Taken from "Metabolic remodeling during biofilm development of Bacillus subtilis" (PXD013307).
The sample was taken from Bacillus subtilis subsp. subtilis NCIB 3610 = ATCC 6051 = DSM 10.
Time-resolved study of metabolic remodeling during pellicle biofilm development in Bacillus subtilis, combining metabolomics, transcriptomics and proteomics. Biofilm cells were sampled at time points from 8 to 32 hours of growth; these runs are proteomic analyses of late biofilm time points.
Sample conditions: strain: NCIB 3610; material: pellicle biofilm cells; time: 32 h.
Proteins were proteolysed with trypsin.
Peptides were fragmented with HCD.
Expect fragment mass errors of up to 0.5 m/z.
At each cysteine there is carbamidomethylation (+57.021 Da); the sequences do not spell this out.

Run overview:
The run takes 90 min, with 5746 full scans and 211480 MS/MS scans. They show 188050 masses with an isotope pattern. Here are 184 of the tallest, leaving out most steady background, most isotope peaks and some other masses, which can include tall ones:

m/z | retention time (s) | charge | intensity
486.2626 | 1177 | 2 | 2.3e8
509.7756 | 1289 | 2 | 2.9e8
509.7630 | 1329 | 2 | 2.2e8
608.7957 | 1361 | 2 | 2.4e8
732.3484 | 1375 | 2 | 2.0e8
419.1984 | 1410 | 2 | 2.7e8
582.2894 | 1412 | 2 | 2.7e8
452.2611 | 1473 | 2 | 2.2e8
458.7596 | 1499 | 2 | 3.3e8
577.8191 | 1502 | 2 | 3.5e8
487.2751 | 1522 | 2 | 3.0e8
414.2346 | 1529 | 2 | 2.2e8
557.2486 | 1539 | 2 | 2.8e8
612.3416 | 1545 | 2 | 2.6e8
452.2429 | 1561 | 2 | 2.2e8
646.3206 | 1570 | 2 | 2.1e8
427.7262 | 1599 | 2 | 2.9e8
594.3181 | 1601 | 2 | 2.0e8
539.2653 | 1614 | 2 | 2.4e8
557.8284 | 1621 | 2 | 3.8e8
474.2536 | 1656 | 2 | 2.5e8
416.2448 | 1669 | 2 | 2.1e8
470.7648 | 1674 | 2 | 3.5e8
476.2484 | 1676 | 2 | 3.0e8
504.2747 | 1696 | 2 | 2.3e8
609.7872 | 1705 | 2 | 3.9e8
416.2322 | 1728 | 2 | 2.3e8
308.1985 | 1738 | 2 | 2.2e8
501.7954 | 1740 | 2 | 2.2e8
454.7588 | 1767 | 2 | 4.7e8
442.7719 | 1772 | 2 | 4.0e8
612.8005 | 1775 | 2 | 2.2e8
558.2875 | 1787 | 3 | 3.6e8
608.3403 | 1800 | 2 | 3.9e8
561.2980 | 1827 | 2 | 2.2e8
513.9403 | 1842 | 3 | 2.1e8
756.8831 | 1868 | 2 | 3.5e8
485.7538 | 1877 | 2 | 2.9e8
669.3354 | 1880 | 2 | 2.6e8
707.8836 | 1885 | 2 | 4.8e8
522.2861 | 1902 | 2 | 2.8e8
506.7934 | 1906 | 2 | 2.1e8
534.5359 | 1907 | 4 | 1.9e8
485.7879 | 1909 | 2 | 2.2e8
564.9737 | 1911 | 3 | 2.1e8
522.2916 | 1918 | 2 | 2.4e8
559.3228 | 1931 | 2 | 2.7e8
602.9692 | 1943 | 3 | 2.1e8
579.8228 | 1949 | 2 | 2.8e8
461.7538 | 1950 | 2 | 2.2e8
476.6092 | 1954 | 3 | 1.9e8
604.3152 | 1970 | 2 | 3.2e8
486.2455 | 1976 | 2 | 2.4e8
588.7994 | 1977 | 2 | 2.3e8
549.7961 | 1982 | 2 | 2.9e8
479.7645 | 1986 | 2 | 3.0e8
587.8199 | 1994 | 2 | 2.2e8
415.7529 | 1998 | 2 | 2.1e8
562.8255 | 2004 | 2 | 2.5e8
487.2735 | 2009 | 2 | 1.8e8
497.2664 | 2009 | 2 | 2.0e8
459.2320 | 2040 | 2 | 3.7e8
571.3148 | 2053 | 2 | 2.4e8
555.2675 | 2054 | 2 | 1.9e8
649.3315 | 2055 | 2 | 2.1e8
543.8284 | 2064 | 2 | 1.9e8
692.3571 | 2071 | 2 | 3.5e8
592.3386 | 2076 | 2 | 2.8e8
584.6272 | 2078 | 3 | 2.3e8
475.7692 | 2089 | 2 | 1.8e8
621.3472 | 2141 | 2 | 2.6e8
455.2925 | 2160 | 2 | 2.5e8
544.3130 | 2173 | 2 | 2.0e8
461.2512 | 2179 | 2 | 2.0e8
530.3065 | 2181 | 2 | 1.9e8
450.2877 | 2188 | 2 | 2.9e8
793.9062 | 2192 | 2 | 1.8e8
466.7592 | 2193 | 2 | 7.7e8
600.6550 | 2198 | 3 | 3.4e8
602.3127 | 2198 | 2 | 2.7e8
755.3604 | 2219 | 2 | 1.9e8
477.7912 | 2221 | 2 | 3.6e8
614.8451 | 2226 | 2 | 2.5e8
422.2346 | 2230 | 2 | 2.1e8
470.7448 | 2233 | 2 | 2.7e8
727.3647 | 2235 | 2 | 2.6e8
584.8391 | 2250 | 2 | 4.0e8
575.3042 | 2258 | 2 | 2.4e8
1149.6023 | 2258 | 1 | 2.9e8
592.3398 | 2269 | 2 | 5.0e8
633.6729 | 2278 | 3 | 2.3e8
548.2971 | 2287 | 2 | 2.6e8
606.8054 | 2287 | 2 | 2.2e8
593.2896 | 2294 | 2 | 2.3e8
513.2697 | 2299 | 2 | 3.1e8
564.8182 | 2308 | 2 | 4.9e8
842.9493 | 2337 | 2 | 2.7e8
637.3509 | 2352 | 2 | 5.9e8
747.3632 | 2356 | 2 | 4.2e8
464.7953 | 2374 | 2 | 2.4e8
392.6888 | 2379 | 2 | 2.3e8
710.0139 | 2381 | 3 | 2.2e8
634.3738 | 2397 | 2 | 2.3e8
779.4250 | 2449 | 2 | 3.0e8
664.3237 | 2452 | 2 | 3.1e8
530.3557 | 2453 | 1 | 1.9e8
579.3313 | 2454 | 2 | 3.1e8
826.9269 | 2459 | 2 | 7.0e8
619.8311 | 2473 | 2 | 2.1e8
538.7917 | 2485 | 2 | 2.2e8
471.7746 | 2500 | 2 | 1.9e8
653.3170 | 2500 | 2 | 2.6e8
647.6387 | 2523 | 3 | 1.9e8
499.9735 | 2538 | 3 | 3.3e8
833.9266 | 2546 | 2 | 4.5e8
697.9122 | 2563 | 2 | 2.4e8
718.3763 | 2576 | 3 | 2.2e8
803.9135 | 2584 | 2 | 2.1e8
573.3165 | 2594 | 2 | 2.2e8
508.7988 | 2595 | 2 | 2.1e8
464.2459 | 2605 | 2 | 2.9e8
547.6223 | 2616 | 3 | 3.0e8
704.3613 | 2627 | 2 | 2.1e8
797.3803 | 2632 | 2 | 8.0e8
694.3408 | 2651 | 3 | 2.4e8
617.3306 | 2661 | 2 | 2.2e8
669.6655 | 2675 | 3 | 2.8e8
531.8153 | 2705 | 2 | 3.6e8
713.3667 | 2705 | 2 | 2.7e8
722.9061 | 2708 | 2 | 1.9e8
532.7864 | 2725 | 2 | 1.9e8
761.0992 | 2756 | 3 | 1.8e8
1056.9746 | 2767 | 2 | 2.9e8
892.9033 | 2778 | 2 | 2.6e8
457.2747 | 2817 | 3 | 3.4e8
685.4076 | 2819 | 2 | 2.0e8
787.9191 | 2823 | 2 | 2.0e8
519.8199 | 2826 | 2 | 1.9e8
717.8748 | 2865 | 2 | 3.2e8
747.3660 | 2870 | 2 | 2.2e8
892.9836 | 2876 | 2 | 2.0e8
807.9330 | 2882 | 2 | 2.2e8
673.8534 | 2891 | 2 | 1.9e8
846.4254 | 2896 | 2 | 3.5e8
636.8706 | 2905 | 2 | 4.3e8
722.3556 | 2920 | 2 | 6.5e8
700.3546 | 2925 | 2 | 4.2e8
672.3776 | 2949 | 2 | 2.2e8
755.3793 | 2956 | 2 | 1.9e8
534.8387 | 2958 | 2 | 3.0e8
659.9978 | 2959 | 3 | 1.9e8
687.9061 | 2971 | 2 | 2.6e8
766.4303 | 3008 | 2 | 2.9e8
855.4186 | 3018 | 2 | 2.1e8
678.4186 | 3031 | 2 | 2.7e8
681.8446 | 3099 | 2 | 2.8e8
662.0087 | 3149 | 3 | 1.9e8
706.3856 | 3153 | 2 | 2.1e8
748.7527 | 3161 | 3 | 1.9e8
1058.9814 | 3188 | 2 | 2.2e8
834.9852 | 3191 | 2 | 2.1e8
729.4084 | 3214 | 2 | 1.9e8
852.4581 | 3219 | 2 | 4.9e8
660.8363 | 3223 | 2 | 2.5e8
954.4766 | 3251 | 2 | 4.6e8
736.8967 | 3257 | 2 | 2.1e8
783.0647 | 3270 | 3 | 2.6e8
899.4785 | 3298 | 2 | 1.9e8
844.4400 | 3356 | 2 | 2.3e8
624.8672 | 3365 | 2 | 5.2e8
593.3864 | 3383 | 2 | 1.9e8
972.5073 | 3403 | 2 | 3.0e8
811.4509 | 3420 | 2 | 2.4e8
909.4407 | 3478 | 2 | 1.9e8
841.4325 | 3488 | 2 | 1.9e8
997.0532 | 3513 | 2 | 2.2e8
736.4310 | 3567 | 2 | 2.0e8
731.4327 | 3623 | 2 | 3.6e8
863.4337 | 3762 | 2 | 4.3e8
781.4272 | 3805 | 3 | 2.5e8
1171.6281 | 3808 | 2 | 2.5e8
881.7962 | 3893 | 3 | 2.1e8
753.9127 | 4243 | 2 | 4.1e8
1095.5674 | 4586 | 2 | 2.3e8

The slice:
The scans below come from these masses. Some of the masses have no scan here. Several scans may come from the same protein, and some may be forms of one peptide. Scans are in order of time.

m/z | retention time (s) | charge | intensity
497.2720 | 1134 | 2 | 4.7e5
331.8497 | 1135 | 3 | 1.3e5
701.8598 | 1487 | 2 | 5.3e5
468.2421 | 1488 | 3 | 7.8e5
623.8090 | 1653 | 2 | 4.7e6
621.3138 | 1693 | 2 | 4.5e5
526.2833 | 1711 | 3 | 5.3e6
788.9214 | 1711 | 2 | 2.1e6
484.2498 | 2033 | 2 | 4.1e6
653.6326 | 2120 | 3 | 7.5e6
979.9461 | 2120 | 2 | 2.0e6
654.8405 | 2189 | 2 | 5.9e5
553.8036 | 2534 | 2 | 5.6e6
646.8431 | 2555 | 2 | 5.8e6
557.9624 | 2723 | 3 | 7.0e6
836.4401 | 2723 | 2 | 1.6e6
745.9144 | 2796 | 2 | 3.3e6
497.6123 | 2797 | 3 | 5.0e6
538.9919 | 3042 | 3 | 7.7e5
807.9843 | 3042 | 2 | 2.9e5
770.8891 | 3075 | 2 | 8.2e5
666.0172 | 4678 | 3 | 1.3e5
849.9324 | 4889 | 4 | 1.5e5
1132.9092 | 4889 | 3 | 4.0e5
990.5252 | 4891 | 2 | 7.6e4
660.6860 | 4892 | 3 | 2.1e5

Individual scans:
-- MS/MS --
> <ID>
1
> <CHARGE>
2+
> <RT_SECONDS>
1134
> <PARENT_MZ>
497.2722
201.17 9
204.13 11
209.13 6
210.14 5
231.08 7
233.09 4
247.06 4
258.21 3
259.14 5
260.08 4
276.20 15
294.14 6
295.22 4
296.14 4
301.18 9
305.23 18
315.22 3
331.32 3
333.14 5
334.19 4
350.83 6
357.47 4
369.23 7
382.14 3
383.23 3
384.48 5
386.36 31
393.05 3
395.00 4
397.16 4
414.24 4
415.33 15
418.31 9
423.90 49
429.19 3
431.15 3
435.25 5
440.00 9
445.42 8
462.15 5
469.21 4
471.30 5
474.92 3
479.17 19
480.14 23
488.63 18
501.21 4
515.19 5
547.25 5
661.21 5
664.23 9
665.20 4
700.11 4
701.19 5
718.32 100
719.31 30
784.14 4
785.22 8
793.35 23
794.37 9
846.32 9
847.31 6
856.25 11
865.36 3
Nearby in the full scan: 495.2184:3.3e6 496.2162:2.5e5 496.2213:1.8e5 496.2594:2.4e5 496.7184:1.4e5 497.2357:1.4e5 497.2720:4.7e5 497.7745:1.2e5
Fragment annotation:
- 204.13: y2+ +GK
- 418.31: y4+ +LT
- 547.25: y5+ +E
- 718.32: y7+ +GN
- 423.90: y8++ +K
- 276.20: b2+ +FK
- 333.14: b3+ +G
- 258.21: b2-H2O+
- 259.14: b2-NH3+
- 315.22: b3-H2O+
- 429.19: b4-H2O+
- 305.23: y3+ or a3+
- 719.31: y7+ iso1
Assignment: FKGNELTGK, 0.99
Protein: Putative 2-hydroxyacid dehydrogenase YoaD (yoaD, O34815)

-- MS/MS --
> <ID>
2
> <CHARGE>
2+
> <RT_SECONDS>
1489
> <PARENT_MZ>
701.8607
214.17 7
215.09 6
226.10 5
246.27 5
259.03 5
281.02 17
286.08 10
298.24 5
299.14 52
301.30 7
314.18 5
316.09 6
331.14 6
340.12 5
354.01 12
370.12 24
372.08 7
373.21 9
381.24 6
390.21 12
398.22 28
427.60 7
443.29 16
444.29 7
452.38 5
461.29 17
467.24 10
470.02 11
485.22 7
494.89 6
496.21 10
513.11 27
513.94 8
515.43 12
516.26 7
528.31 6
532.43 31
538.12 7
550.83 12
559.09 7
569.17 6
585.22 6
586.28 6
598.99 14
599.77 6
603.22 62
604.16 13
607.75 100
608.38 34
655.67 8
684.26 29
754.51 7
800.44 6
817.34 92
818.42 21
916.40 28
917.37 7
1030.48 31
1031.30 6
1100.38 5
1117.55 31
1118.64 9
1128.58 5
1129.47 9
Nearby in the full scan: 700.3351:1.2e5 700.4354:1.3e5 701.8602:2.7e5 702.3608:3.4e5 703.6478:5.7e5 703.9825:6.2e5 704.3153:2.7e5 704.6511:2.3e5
Fragment annotation:
- 390.21: y3+ +SKR
- 461.29: y4+ +A
- 532.43: y5+ +A
- 603.22: y6+ +A
- 817.34: y8+ +DV
- 916.40: y9+ +V
- 1030.48: y10+ +N
- 1117.55: y11+ +S
- 607.75: y12++ +P
- 286.08: b3+ +GMP
- 1100.38: b12+
- 372.08: y3-H2O+
- 443.29: y4-H2O+
- 585.22: y6-H2O+
- 598.99: y12-H2O++
- 470.02: b5-NH3+
- 569.17: b6-NH3+
- 373.21: b4+ or y3-NH3+
- 684.26: b7-NH3+ or y7-H2O+
- 604.16: y6+ iso1
- 818.42: y8+ iso1
- 917.37: y9+ iso1
- 1031.30: y10+ iso1
- 1118.64: y11+ iso1
Assignment: GMPSNVDVAAASKR, 0.99
Protein: Putative 2-hydroxyacid dehydrogenase YoaD (yoaD, O34815)

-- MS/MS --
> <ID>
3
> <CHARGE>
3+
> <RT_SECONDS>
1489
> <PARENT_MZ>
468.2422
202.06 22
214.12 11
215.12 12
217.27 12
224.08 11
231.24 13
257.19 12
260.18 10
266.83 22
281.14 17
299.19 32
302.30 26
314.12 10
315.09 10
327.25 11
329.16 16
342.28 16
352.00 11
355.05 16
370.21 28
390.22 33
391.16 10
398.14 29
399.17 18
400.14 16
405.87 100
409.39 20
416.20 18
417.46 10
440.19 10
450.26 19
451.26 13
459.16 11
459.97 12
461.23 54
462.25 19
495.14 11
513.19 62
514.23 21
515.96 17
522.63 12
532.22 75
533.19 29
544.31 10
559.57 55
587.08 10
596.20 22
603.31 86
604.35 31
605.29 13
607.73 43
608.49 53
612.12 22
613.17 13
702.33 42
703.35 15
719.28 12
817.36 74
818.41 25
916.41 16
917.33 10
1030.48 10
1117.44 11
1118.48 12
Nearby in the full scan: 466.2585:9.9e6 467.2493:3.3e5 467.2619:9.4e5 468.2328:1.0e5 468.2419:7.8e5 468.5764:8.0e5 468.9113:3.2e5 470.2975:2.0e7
The same neutral mass as scan 2, in a different charge state and at about the same time. Shared peaks include scan 2's y4+, y5+, y6+, y8+, y9+, y10+, y11+ and y12++.
Fragment annotation:
- 390.22: y3+ +SKR
- 461.23: y4+ +A
- 231.24: y4++
- 532.22: y5+ +A
- 266.83: y5++
- 603.31: y6+ +A
- 302.30: y6++
- 702.33: y7+ +V
- 352.00: y7++
- 817.36: y8+ +D
- 409.39: y8++
- 916.41: y9+ +V
- 1030.48: y10+ +N
- 515.96: y10++
- 1117.44: y11+ +S
- 559.57: y11++
- 607.73: y12++ +P
- 405.87: y12+++
- 355.05: b4-H2O+
- 342.28: b7-H2O++
- 459.16: a5+ or y9++
- 391.16: y3+ iso1
- 462.25: y4+ iso1
- 533.19: y5+ iso1
- 604.35: y6+ iso1
- 703.35: y7+ iso1
- 818.41: y8+ iso1
- 917.33: y9+ iso1
Assignment: GMPSNVDVAAASKR, 0.99
Protein: Putative 2-hydroxyacid dehydrogenase YoaD (yoaD, O34815)

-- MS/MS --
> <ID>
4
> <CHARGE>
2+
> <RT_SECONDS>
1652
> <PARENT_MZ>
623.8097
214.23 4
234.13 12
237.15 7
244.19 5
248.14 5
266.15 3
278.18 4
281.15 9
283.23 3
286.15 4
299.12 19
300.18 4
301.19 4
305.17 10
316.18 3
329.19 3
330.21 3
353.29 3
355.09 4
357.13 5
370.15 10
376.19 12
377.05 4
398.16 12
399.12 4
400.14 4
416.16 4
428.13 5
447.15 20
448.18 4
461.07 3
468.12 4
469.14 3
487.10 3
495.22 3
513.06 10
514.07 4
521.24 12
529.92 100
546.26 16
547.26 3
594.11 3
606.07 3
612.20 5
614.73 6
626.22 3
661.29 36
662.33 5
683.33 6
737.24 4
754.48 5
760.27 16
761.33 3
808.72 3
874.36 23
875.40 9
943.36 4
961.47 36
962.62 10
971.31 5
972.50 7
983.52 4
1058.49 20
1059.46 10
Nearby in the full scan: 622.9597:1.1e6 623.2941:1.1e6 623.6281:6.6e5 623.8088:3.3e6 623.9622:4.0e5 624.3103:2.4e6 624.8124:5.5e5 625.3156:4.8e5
Against scan 3, the neutral mass is about 156.10 Da lighter. Shifted by that mass: scan 3's y3+ to 234.13 (y2+ here), y4+ to 305.17 (y3+ here), y5+ to 376.19 (y4+ here), y6+ to 447.15 (y5+ here), y7+ to 546.26 (y6+ here).
Fragment annotation:
- 234.13: y2+ +SK
- 305.17: y3+ +A
- 376.19: y4+ +A
- 447.15: y5+ +A
- 546.26: y6+ +V
- 661.29: y7+ +D
- 760.27: y8+ +V
- 874.36: y9+ +N
- 961.47: y10+ +S
- 1058.49: y11+ +P
- 529.92: y11++
- 286.15: b3+ +GMP
- 487.10: b5+ +SN
- 943.36: y10-H2O+
- 355.09: b4-H2O+
- 683.33: b7-H2O+
- 614.73: precursor-H2O++
- 377.05: y4+ iso1
- 448.18: y5+ iso1
- 547.26: y6+ iso1
- 662.33: y7+ iso1
- 761.33: y8+ iso1
- 875.40: y9+ iso1
- 962.62: y10+ iso1
- 1059.46: y11+ iso1
Assignment: GMPSNVDVAAASK, 0.99
Protein: Putative 2-hydroxyacid dehydrogenase YoaD (yoaD, O34815)

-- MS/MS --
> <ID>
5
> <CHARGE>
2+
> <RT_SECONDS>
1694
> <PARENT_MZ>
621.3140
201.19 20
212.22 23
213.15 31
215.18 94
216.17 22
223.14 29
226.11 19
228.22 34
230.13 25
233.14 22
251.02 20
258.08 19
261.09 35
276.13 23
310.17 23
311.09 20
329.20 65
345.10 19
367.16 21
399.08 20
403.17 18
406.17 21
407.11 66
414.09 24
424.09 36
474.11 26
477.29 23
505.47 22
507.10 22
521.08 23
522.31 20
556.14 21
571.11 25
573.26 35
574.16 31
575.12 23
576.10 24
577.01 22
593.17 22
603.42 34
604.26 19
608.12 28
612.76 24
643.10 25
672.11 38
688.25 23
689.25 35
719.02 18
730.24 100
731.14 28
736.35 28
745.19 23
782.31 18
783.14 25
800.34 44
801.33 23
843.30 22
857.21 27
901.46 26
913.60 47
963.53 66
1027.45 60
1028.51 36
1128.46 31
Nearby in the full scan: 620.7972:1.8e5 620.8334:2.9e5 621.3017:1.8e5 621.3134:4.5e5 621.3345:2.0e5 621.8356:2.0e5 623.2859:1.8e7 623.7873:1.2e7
Fragment annotation:
- 261.09: y2+ +NK
- 424.09: y3+ +Y
- 571.11: y4+ +M[+15.9949]
- 672.11: y5+ +T
- 800.34: y6+ +Q
- 913.60: y7+ +I
- 1027.45: y8+ +N
- 215.18: b2+ +TL
- 329.20: b3+ +N
- 406.17: y3-H2O+
- 782.31: y6-H2O+
- 963.53: b8-H2O+
- 1028.51: y8+ iso1
Assignment: TLNIQTM[+15.9949]YNK, 0.99
Protein: Putative 2-hydroxyacid dehydrogenase YoaD (yoaD, O34815)

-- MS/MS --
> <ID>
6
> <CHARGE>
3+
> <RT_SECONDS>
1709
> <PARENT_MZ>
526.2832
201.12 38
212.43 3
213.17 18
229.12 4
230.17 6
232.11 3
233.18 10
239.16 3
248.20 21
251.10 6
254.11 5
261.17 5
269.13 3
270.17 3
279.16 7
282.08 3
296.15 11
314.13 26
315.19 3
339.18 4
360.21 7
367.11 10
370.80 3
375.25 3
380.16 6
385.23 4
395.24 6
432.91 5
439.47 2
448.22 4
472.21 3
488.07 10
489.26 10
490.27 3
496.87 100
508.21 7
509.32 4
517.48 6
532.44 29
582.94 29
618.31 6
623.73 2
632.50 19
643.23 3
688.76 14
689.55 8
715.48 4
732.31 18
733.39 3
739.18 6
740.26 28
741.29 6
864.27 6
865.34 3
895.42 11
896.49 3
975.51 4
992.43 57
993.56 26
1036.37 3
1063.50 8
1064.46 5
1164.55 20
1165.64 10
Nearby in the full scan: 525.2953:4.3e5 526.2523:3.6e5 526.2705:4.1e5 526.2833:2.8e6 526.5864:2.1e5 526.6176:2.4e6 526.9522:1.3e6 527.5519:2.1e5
Fragment annotation:
- 360.21: y3+ +GRK
- 489.26: y4+ +E
- 618.31: y5+ +E
- 732.31: y6+ +N
- 895.42: y7+ +Y
- 448.22: y7++
- 992.43: y8+ +P
- 496.87: y8++
- 1063.50: y9+ +A
- 532.44: y9++
- 1164.55: y10+ +T
- 582.94: y10++
- 632.50: y11++ +V
- 688.76: y12++ +L
- 201.12: b2+ +TV
- 314.13: b3+ +L
- 472.21: y4-NH3+
- 296.15: b3-H2O+
- 395.24: b4-H2O+
- 385.23: a4+
- 490.27: y4+ iso1
- 733.39: y6+ iso1
- 896.49: y7+ iso1
- 993.56: y8+ iso1
- 1064.46: y9+ iso1
- 1165.64: y10+ iso1
Assignment: TVLVTAPYNEEGRK, 0.99
Protein: Putative 2-hydroxyacid dehydrogenase YoaD (yoaD, O34815)

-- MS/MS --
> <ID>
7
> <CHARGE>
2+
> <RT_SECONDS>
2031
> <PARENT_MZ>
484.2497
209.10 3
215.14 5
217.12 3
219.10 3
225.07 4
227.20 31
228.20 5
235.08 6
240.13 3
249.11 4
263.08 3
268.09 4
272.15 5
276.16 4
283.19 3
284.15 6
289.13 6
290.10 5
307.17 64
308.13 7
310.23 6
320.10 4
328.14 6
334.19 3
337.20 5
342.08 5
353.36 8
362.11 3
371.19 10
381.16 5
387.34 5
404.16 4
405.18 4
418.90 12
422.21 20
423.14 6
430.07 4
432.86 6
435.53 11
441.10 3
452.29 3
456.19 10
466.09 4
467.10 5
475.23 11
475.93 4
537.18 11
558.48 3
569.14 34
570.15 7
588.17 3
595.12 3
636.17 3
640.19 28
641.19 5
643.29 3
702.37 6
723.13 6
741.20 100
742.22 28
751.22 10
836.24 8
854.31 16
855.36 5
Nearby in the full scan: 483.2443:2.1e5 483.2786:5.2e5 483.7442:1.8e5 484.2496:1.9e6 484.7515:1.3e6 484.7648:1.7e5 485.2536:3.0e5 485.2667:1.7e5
Fragment annotation:
- 307.17: y2+ +CK
- 422.21: y3+ +D
- 569.14: y4+ +F
- 640.19: y5+ +A
- 741.20: y6+ +T
- 854.31: y7+ +L
- 227.20: b2+ +LL
- 328.14: b3+ +T
- 404.16: y3-H2O+
- 836.24: y7-H2O+
- 209.10: b2-H2O+
- 310.23: b3-H2O+
- 381.16: b4-H2O+
- 643.29: b6-H2O+
- 371.19: y6++ or a4+
- 475.23: precursor-H2O++
- 423.14: y3+ iso1
- 570.15: y4+ iso1
- 641.19: y5+ iso1
- 742.22: y6+ iso1
- 855.36: y7+ iso1
Assignment: LLTAFDCK, 0.99
Protein: Putative 2-hydroxyacid dehydrogenase YoaD (yoaD, O34815)

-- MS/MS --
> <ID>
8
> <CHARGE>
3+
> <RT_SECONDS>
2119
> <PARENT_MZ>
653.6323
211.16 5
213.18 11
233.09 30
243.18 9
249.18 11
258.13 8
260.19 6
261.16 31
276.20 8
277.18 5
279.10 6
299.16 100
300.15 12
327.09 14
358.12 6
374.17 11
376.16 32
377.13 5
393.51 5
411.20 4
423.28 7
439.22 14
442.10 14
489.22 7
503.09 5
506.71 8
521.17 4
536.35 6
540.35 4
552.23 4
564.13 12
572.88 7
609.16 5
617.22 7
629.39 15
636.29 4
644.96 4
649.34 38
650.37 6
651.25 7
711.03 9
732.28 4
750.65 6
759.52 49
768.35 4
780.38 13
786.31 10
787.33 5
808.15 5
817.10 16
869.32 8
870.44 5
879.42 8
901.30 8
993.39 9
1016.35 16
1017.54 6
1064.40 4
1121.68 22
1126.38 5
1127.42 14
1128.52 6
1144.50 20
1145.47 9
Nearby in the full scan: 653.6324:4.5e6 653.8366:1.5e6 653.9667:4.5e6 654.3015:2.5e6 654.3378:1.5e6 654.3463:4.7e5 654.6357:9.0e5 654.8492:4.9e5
Fragment annotation:
- 276.20: y2+ +EK
- 439.22: y3+ +Y
- 552.23: y4+ +L
- 649.34: y5+ +P
- 786.31: y6+ +H
- 901.30: y7+ +D
- 1016.35: y8+ +D
- 1144.50: y9+ +Q
- 572.88: y9++
- 629.39: y10++ +I
- 711.03: y11++ +Y
- 759.52: y12++ +P
- 506.71: y12+++
- 817.10: y13++ +D
- 327.09: b2+ +YY
- 442.10: b3+ +D
- 258.13: y2-H2O+
- 768.35: y6-H2O+
- 1127.42: y9-NH3+
- 299.16: a2+
- 650.37: y5+ iso1
- 1017.54: y8+ iso1
- 1128.52: y9-NH3+ iso1
- 1145.47: y9+ iso1
Assignment: YYDPYIQDDHPLYEK, 0.99
Protein: Putative 2-hydroxyacid dehydrogenase YoaD (yoaD, O34815)

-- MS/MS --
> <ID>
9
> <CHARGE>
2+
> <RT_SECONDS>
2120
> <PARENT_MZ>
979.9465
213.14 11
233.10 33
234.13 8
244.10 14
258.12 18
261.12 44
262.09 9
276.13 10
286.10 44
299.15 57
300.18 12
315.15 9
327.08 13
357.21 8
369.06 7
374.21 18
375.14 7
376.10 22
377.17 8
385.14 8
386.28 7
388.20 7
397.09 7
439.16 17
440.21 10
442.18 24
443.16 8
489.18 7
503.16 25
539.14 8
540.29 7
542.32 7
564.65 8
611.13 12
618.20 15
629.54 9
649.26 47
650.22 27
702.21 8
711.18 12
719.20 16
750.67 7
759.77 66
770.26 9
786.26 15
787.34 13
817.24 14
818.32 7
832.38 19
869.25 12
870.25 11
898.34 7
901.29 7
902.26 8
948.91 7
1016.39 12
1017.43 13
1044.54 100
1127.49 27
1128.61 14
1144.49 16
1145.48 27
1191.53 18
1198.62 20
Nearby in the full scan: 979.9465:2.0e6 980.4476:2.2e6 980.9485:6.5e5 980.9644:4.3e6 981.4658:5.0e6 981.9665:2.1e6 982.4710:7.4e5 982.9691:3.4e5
Same neutral mass as scan 8, at another charge and at about the same time. The peaks in common include that scan's y3+, y5+, y6+, y7+, y8+, y9+, y10++ and y12++.
Fragment annotation:
- 276.13: y2+ +EK
- 439.16: y3+ +Y
- 649.26: y5+ +PL
- 786.26: y6+ +H
- 901.29: y7+ +D
- 1016.39: y8+ +D
- 1144.49: y9+ +Q
- 629.54: y10++ +I
- 759.77: y12++ +PY
- 327.08: b2+ +YY
- 442.18: b3+ +D
- 539.14: b4+ +P
- 702.21: b5+ +Y
- 258.12: y2-H2O+
- 1127.49: y9-NH3+
- 299.15: a2+
- 443.16: b3+ iso1
- 1128.61: y9-NH3+ iso1
Assignment: YYDPYIQDDHPLYEK, 0.99
Protein: Putative 2-hydroxyacid dehydrogenase YoaD (yoaD, O34815)

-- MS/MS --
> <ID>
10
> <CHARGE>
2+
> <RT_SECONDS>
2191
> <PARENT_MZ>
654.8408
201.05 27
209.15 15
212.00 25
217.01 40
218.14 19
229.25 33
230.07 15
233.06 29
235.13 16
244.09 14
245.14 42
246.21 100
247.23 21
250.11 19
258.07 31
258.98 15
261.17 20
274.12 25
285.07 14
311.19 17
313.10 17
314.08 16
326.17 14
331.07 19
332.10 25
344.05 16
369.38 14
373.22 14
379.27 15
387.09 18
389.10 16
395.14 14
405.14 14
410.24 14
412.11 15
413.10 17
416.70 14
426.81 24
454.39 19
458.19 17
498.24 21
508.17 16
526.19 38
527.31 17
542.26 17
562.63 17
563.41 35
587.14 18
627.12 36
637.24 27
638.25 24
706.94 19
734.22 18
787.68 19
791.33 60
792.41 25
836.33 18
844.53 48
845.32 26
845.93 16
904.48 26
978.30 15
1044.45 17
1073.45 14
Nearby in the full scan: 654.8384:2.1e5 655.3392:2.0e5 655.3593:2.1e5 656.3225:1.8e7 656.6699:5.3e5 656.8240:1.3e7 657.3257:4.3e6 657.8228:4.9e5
Fragment annotation:
- 587.14: y6+
- 734.22: y7+ +F
- 791.33: y8+ +G
- 904.48: y9+ +I
- 526.19: y10++ +M[+15.9949]
- 201.05: b2+ +TV
- 258.07: b3+ +G
- 405.14: b4+ +M[+15.9949]
- 285.07: y2-H2O+
- 387.09: b4-H2O+
- 792.41: y8+ iso1
Assignment: TVGM[+15.9949]IGFGAVGQR, 0.90
Protein: Putative 2-hydroxyacid dehydrogenase YoaD (yoaD, O34815)

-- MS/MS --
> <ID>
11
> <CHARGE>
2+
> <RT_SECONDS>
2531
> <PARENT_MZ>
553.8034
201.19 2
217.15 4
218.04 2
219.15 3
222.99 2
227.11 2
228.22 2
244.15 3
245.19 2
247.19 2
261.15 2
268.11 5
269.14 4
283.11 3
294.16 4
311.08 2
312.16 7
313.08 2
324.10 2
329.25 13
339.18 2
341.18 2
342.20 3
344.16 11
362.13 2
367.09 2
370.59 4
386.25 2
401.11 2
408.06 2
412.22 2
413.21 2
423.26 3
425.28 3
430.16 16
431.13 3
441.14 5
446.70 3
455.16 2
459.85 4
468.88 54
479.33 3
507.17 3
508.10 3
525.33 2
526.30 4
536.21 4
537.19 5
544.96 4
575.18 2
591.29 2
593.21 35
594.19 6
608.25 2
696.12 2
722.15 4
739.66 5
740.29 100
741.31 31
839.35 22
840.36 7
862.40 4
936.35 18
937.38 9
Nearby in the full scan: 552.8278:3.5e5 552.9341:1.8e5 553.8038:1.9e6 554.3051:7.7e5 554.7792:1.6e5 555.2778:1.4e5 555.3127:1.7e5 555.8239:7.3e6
Fragment annotation:
- 329.25: y3+ +PGR
- 430.16: y4+ +T
- 593.21: y5+ +Y
- 740.29: y6+ +F
- 370.59: y6++
- 839.35: y7+ +V
- 936.35: y8+ +P
- 468.88: y8++
- 268.11: b3+ +GIP
- 367.09: b4+ +V
- 311.08: y3-H2O+
- 312.16: y3-NH3+
- 413.21: y4-NH3+
- 431.13: y4+ iso1
- 594.19: y5+ iso1
- 741.31: y6+ iso1
- 840.36: y7+ iso1
- 937.38: y8+ iso1
Assignment: GIPVFYTPGR, 0.99
Protein: Putative 2-hydroxyacid dehydrogenase YoaD (yoaD, O34815)

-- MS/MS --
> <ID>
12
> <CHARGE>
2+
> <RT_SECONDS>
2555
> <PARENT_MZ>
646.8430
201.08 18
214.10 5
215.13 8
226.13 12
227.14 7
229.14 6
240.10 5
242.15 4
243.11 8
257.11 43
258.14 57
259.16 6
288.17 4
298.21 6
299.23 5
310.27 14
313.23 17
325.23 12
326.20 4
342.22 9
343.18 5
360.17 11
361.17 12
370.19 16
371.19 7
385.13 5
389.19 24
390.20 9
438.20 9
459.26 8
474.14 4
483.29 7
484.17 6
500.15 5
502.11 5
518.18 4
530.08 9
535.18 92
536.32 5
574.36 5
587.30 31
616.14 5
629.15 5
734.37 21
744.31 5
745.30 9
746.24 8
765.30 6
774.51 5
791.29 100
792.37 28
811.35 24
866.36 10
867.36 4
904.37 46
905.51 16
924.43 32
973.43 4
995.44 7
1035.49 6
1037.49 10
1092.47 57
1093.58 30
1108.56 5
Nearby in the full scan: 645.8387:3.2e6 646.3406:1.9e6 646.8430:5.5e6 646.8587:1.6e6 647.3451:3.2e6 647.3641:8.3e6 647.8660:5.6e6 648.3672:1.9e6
Compared with scan 10, this peptide measures about 16.00 Da lighter. Recurring here: that scan's b2+, b3+, y6+, y7+, y8+ and y9+. Moved by the same mass: that scan's b4+ to 389.19.
Fragment annotation:
- 360.17: y3+ +GQR
- 459.26: y4+ +V
- 587.30: y6+ +GA
- 734.37: y7+ +F
- 791.29: y8+ +G
- 904.37: y9+ +I
- 1035.49: y10+ +M
- 1092.47: y11+ +G
- 201.08: b2+ +TV
- 258.14: b3+ +G
- 389.19: b4+ +M
- 502.11: b5+ +I
- 342.22: y3-H2O+
- 240.10: b3-H2O+
- 745.30: b8-H2O+
- 361.17: a4+
- 474.14: a5+
- 390.20: b4+ iso1
- 792.37: y8+ iso1
- 905.51: y9+ iso1
- 1093.58: y11+ iso1
Assignment: TVGMIGFGAVGQR, 0.99
Protein: Putative 2-hydroxyacid dehydrogenase YoaD (yoaD, O34815)

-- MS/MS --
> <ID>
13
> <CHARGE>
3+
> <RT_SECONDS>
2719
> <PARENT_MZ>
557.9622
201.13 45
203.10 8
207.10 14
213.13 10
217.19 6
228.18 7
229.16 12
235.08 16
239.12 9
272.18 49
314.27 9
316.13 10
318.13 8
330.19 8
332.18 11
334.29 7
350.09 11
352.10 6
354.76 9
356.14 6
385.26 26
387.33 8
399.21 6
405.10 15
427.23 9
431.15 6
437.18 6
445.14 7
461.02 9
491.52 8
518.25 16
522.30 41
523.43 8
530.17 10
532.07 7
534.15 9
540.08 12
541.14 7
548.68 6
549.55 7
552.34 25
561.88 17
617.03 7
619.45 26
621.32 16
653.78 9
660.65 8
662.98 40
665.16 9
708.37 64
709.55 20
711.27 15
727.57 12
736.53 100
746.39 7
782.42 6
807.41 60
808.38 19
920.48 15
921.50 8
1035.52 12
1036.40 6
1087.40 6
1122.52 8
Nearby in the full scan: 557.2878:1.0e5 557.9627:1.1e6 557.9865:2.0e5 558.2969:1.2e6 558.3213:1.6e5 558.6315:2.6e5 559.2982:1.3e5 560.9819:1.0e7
Fragment annotation:
- 272.18: y2+ +PR
- 385.26: y3+ +L
- 522.30: y4+ +H
- 621.32: y5+ +V
- 708.37: y6+ +S
- 354.76: y6++
- 807.41: y7+ +V
- 920.48: y8+ +I
- 461.02: y8++
- 1035.52: y9+ +D
- 518.25: y9++
- 1122.52: y10+ +S
- 561.88: y10++
- 619.45: y11++ +D
- 662.98: y12++ +S
- 736.53: y13++ +F
- 201.13: b2+ +TV
- 653.78: y12-H2O++
- 330.19: b3-H2O+
- 523.43: y4+ iso1
- 709.55: y6+ iso1
- 808.38: y7+ iso1
- 921.50: y8+ iso1
- 1036.40: y9+ iso1
Assignment: TVFSDSDIVSVHLPR, 0.99
Protein: Putative 2-hydroxyacid dehydrogenase YoaD (yoaD, O34815)

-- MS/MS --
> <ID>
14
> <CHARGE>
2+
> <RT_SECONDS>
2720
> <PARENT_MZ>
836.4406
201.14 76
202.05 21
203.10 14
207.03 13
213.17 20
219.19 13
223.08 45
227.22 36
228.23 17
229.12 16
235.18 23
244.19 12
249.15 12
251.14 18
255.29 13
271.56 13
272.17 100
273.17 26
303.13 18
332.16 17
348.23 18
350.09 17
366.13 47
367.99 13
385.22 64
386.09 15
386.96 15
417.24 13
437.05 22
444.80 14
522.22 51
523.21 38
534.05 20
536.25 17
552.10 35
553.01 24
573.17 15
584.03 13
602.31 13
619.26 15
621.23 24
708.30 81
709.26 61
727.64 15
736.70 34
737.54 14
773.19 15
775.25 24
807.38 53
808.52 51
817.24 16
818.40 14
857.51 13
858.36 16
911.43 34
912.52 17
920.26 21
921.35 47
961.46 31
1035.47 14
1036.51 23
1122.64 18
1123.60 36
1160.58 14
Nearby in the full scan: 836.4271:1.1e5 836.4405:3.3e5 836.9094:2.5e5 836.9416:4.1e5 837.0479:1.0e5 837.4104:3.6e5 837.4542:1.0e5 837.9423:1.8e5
The same neutral mass as scan 13, at another charge and at about the same time. Recurring here: scan 13's y4+, y5+, y6+, y7+, y8+, y9+, y10+ and y13++.
Fragment annotation:
- 272.17: y2+ +PR
- 385.22: y3+ +L
- 522.22: y4+ +H
- 621.23: y5+ +V
- 708.30: y6+ +S
- 807.38: y7+ +V
- 920.26: y8+ +I
- 1035.47: y9+ +D
- 1122.64: y10+ +S
- 736.70: y13++ +FSD
- 201.14: b2+ +TV
- 348.23: b3+ +F
- 417.24: b4-H2O+
- 619.26: b6-H2O+ or y11++
- 386.09: y3+ iso1
Assignment: TVFSDSDIVSVHLPR, 0.99
Protein: Putative 2-hydroxyacid dehydrogenase YoaD (yoaD, O34815)

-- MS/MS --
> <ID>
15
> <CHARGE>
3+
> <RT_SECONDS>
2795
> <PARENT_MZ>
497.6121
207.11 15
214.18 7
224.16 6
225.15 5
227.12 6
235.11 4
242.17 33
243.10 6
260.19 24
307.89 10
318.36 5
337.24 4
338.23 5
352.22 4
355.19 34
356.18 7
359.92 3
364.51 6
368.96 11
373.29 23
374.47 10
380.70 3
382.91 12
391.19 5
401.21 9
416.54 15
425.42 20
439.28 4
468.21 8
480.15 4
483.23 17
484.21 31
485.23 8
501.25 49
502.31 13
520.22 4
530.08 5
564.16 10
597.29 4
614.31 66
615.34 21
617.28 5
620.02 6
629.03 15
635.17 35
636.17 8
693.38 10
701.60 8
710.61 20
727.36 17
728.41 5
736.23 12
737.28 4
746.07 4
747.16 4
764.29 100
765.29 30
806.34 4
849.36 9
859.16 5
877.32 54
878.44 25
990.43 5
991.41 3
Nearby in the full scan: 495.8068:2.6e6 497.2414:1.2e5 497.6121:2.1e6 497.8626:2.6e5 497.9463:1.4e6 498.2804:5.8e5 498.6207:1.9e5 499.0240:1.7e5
Fragment annotation:
- 260.19: y2+ +LK
- 373.29: y3+ +L
- 501.25: y4+ +Q
- 614.31: y5+ +I
- 307.89: y5++
- 727.36: y6+ +L
- 629.03: y10++
- 710.61: y11++ +Y
- 235.11: b2+ +AY
- 391.19: b3+ +R
- 520.22: b4+ +E
- 635.17: b5+ +D
- 764.29: b6+ +E
- 382.91: b6++
- 877.32: b7+ +L
- 439.28: b7++
- 990.43: b8+ +I
- 242.17: y2-H2O+
- 355.19: y3-H2O+
- 483.23: y4-H2O+
- 484.21: y4-NH3+
- 597.29: y5-NH3+
- 617.28: b5-H2O+
- 207.11: a2+
- 485.23: y4-NH3+ iso1
- 502.31: y4+ iso1
- 615.34: y5+ iso1
- 636.17: b5+ iso1
- 728.41: y6+ iso1
- 765.29: b6+ iso1
- 878.44: b7+ iso1
- 991.41: b8+ iso1
Assignment: AYREDELIQLLK, 0.99
Protein: Putative 2-hydroxyacid dehydrogenase YoaD (yoaD, O34815)

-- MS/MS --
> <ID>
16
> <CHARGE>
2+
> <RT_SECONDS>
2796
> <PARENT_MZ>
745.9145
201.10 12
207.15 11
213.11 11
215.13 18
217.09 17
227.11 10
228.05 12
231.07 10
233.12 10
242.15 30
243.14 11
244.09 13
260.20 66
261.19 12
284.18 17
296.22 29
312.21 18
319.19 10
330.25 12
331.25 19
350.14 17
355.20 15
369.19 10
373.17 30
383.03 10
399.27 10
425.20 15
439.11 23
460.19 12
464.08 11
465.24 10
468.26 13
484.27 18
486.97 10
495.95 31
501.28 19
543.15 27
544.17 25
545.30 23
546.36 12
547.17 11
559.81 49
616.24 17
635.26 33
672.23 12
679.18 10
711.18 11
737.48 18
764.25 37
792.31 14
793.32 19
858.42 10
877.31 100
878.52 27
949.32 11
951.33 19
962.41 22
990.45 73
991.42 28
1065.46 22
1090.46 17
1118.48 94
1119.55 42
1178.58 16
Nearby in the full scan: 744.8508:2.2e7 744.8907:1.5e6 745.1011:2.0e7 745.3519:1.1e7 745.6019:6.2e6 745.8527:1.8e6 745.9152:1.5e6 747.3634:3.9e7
Same neutral mass as scan 15, at another charge and at about the same time. Recurring here: scan 15's b5+, b6+, b7+, b8+, y2+, y3+ and y4+.
Fragment annotation:
- 260.20: y2+ +LK
- 373.17: y3+ +L
- 501.28: y4+ +Q
- 635.26: b5+
- 764.25: b6+ +E
- 877.31: b7+ +L
- 990.45: b8+ +I
- 495.95: b8++
- 1118.48: b9+ +Q
- 559.81: b9++
- 242.15: y2-H2O+
- 355.20: y3-H2O+
- 484.27: y4-NH3+
- 217.09: b2-H2O+
- 207.15: a2+
- 962.41: a8+
- 1090.46: a9+
- 991.42: b8+ iso1
- 1119.55: b9+ iso1
Assignment: AYREDELIQLLK, 0.99
Protein: Putative 2-hydroxyacid dehydrogenase YoaD (yoaD, O34815)

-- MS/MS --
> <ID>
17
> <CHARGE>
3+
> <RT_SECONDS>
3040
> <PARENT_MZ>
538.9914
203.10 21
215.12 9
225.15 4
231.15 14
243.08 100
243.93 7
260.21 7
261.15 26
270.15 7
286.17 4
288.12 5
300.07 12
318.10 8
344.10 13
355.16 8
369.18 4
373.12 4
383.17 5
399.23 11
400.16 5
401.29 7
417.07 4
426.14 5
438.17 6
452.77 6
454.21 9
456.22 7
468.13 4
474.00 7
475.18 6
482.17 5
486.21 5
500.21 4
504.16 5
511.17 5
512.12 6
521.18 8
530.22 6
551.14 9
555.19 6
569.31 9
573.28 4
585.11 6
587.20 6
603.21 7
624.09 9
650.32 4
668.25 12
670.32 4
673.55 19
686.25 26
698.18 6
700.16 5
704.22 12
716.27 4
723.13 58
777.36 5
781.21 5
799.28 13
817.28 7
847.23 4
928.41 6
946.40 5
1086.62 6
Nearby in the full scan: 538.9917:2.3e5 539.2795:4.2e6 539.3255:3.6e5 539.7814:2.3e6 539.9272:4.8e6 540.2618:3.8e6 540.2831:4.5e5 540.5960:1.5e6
Fragment annotation:
- 260.21: y2+ +LK
- 624.09: y10++
- 673.55: y11++ +V
- 723.13: y12++ +V
- 270.15: b3+ +AVV
- 369.18: b4+ +V
- 243.08: y2-NH3+
Assignment: AVVVNREDLLFVLK, 0.90
Protein: Putative 2-hydroxyacid dehydrogenase YoaD (yoaD, O34815)

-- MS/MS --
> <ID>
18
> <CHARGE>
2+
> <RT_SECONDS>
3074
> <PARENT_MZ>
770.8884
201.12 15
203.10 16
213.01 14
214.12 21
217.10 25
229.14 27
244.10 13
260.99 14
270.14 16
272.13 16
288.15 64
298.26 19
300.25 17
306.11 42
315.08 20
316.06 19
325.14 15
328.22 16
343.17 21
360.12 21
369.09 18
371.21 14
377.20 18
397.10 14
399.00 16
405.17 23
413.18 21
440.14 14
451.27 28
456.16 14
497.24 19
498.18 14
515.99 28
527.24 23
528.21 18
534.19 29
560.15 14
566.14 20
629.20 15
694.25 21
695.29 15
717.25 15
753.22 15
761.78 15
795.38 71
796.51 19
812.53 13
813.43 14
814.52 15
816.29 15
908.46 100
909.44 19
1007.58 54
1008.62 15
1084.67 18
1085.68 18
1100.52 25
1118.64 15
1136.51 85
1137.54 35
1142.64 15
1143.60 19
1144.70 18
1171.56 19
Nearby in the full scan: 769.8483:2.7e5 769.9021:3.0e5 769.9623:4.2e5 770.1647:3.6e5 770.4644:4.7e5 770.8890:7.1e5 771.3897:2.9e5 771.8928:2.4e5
Fragment annotation:
- 288.15: y2+ +IR
- 451.27: y3+ +Y
- 566.14: y4+ +D
- 694.25: y5+ +Q
- 795.38: y6+ +T
- 908.46: y7+ +L
- 1007.58: y8+ +V
- 1136.51: y9+ +E
- 306.11: b3+ +SSM
- 405.17: b4+ +V
- 534.19: b5+ +E
- 270.14: y2-H2O+
- 377.20: a4+
- 761.78: precursor-H2O++
- 796.51: y6+ iso1
- 909.44: y7+ iso1
- 1008.62: y8+ iso1
- 1137.54: y9+ iso1
Assignment: SSMVEVLTQDYIR, 0.99
Protein: Dipeptide transport system permease protein DppB (dppB, P26903)

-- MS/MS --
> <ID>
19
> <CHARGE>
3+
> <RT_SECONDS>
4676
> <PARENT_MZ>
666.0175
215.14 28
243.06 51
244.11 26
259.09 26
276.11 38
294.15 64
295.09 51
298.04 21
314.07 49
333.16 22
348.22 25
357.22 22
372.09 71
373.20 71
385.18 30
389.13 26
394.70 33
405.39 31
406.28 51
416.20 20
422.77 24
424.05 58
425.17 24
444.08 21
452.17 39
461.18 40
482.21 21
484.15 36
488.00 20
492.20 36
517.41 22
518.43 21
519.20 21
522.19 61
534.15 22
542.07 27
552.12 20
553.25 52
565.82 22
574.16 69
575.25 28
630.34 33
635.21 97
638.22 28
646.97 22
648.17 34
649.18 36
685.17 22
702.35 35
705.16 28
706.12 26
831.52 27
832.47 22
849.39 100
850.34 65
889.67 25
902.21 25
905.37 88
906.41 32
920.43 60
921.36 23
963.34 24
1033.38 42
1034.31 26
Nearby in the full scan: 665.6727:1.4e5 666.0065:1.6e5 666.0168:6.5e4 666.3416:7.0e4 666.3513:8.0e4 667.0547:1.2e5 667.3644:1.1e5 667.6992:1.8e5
Fragment annotation:
- 522.19: y4+
- 635.21: y5+ +I
- 905.37: y8+ +GNV
- 314.07: b3+ +NAQ
- 385.18: b4+ +A
- 484.15: b5+ +V
- 565.82: b11-H2O++
- 906.41: y8+ iso1
Assignment: NAQAVAEM[+15.9949]FIGNVISFLR, 0.99
Protein: Putative 2-hydroxyacid dehydrogenase YoaD (yoaD, O34815)

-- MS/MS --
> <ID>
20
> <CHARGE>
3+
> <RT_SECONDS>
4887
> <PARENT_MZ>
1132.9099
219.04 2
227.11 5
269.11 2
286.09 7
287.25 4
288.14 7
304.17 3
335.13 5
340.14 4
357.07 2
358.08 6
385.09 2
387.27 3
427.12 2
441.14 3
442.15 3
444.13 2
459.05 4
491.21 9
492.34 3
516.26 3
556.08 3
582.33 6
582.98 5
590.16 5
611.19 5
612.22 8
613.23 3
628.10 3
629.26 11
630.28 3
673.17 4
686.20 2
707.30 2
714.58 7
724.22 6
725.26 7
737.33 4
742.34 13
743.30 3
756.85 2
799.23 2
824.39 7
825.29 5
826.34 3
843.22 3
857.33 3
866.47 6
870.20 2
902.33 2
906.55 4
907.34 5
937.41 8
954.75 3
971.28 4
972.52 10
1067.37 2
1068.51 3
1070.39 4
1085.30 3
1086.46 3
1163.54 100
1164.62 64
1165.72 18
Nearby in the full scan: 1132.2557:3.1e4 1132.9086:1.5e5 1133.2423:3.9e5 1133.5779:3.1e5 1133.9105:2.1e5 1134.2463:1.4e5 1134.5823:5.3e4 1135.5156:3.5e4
Fragment annotation:
- 335.13: y2+ +CR
- 491.21: y4+ +GV
- 737.33: y6+ +FV
- 824.39: y7+ +S
- 937.41: y8+ +L
- 1163.54: y10+ +PE
- 358.08: b4+
- 516.26: b6+ +TG
- 629.26: b7+ +L
- 742.34: b8+ +I
- 972.52: b10+ +TE
- 269.11: b3-H2O+
- 340.14: b4-H2O+
- 441.14: b5-H2O+
- 612.22: b7-NH3+
- 492.34: y4+ iso1
- 613.23: b7-NH3+ iso1
- 630.28: b7+ iso1
- 743.30: b8+ iso1
- 1164.62: y10+ iso1
Assignment: ATNATGLITELDQVTDSVFASVPELSFVGVCR, 0.99
Protein: Putative 2-hydroxyacid dehydrogenase YoaD (yoaD, O34815)

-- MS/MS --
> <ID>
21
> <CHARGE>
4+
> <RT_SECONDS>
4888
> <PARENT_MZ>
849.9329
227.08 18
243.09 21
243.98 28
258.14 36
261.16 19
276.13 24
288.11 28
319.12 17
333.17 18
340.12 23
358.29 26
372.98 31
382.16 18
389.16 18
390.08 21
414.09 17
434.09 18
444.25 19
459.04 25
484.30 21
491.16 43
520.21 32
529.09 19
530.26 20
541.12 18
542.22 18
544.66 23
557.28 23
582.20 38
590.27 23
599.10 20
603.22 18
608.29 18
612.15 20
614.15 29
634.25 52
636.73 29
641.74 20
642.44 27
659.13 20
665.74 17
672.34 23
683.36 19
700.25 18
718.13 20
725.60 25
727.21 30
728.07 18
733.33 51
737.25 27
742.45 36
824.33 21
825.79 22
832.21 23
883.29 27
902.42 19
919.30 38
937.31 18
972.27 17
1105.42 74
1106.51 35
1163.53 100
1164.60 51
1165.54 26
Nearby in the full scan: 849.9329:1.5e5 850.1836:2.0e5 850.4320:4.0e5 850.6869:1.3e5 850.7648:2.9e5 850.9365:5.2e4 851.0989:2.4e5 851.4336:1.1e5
The same neutral mass as scan 20, in a different charge state and at about the same time. Recurring here: that scan's b4+, b8+, b10+, y4+, y6+, y7+, y8+ and y10+.
Fragment annotation:
- 434.09: y3+ +VCR
- 491.16: y4+ +G
- 590.27: y5+ +V
- 737.25: y6+ +F
- 824.33: y7+ +S
- 937.31: y8+ +L
- 1163.53: y10+ +PE
- 582.20: y10++
- 358.29: b4+
- 459.04: b5+ +T
- 742.45: b8+ +GLI
- 972.27: b10+ +TE
- 340.12: b4-H2O+
- 612.15: b7-NH3+
- 1164.60: y10+ iso1
Assignment: ATNATGLITELDQVTDSVFASVPELSFVGVCR, 0.90
Protein: Putative 2-hydroxyacid dehydrogenase YoaD (yoaD, O34815)

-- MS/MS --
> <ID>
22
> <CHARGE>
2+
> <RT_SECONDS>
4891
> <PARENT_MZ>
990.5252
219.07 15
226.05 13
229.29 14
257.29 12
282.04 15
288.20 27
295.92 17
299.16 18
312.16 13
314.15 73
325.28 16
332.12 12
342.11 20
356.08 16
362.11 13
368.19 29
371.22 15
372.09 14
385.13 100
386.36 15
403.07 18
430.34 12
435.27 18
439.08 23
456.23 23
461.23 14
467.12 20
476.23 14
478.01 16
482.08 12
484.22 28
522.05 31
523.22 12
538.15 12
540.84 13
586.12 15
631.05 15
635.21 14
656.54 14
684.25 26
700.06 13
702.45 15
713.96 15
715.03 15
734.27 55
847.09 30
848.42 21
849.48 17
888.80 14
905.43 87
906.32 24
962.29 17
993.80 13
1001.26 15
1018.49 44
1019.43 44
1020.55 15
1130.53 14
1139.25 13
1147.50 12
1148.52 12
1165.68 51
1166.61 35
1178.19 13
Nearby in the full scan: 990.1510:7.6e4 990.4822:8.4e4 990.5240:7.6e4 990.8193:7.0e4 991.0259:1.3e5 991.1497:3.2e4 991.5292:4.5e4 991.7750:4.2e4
Relative to scan 19, this peptide measures about 15.99 Da lighter. Recurring here: scan 19's b3+, b4+, b5+, y4+, y5+ and y8+.
Fragment annotation:
- 288.20: y2+ +LR
- 435.27: y3+ +F
- 522.05: y4+ +S
- 635.21: y5+ +I
- 734.27: y6+ +V
- 848.42: y7+ +N
- 905.43: y8+ +G
- 1018.49: y9+ +I
- 1165.68: y10+ +F
- 314.15: b3+ +NAQ
- 385.13: b4+ +A
- 484.22: b5+ +V
- 684.25: b7+ +AE
- 962.29: b9+ +MF
- 295.92: b3-H2O+
- 368.19: b4-NH3+
- 467.12: b5-NH3+
- 538.15: b6-NH3+
- 456.23: a5+
- 523.22: y4+ iso1
- 906.32: y8+ iso1
- 1166.61: y10+ iso1
Assignment: NAQAVAEMFIGNVISFLR, 0.99
Protein: Putative 2-hydroxyacid dehydrogenase YoaD (yoaD, O34815)

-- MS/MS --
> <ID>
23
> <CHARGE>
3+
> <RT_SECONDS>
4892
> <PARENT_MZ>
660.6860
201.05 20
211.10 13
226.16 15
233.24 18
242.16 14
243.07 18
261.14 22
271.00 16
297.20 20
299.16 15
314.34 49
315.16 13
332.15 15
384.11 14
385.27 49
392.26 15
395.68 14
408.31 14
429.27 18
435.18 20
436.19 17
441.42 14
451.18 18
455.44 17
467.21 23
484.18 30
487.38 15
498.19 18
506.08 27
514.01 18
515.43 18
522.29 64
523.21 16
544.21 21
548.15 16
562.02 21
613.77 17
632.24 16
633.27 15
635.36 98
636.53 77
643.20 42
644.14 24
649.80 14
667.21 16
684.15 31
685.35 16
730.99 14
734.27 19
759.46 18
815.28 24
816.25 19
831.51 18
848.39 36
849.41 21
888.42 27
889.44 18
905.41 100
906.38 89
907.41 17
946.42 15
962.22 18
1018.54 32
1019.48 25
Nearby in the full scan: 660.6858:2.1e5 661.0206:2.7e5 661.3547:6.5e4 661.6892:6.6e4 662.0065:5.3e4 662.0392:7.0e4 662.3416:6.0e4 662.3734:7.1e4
Same neutral mass as scan 22, at another charge and at about the same time. Recurring here: scan 22's b7+, y3+, y4+, y5+, y6+, y7+, y8+ and y9+.
Fragment annotation:
- 435.18: y3+ +FLR
- 522.29: y4+ +S
- 635.36: y5+ +I
- 734.27: y6+ +V
- 848.39: y7+ +N
- 905.41: y8+ +G
- 1018.54: y9+ +I
- 385.27: b4+
- 484.18: b5+ +V
- 684.15: b7+ +AE
- 815.28: b8+ +M
- 888.42: y8-NH3+
- 467.21: b5-NH3+
- 667.21: b7-NH3+
- 523.21: y4+ iso1
- 849.41: y7+ iso1
- 889.44: y8-NH3+ iso1
- 1019.48: y9+ iso1
Assignment: NAQAVAEMFIGNVISFLR, 0.99
Protein: Putative 2-hydroxyacid dehydrogenase YoaD (yoaD, O34815)

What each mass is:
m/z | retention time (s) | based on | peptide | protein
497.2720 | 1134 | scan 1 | FKGNELTGK | yoaD
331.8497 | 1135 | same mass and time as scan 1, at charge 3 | FKGNELTGK | yoaD
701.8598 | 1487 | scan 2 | GMPSNVDVAAASKR | yoaD
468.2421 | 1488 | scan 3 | GMPSNVDVAAASKR | yoaD
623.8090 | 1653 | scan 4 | GMPSNVDVAAASK | yoaD
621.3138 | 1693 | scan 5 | TLNIQTM[+15.9949]YNK | yoaD
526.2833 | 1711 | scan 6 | TVLVTAPYNEEGRK | yoaD
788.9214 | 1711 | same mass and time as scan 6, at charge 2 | TVLVTAPYNEEGRK | yoaD
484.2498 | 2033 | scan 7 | LLTAFDCK | yoaD
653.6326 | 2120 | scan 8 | YYDPYIQDDHPLYEK | yoaD
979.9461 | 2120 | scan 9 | YYDPYIQDDHPLYEK | yoaD
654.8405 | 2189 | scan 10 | TVGM[+15.9949]IGFGAVGQR | yoaD
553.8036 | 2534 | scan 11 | GIPVFYTPGR | yoaD
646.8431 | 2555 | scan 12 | TVGMIGFGAVGQR | yoaD
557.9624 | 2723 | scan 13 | TVFSDSDIVSVHLPR | yoaD
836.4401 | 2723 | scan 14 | TVFSDSDIVSVHLPR | yoaD
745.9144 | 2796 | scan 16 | AYREDELIQLLK | yoaD
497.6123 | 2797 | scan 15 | AYREDELIQLLK | yoaD
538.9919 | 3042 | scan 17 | AVVVNREDLLFVLK | yoaD
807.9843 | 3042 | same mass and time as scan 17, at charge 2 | AVVVNREDLLFVLK | yoaD
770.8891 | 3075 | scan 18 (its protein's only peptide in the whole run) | SSMVEVLTQDYIR | dppB (rests on one peptide)
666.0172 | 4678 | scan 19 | NAQAVAEM[+15.9949]FIGNVISFLR | yoaD
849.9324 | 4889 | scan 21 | ATNATGLITELDQVTDSVFASVPELSFVGVCR | yoaD
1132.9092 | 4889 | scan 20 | ATNATGLITELDQVTDSVFASVPELSFVGVCR | yoaD
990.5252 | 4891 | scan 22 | NAQAVAEMFIGNVISFLR | yoaD
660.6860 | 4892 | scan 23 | NAQAVAEMFIGNVISFLR | yoaD

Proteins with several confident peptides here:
- Scans 1, 2, 3, 4, 5, 6, 7, 8, 9, 10, 11, 12, 13, 14, 15, 16, 17, 19, 20, 21, 22 and 23: 14 peptides of Putative 2-hydroxyacid dehydrogenase YoaD (yoaD, O34815). These scans cover residues 13-26, 46-131, 156-177, 181-188, 191-205, 210-224, 252-265 and 328-337 of its 344 residues.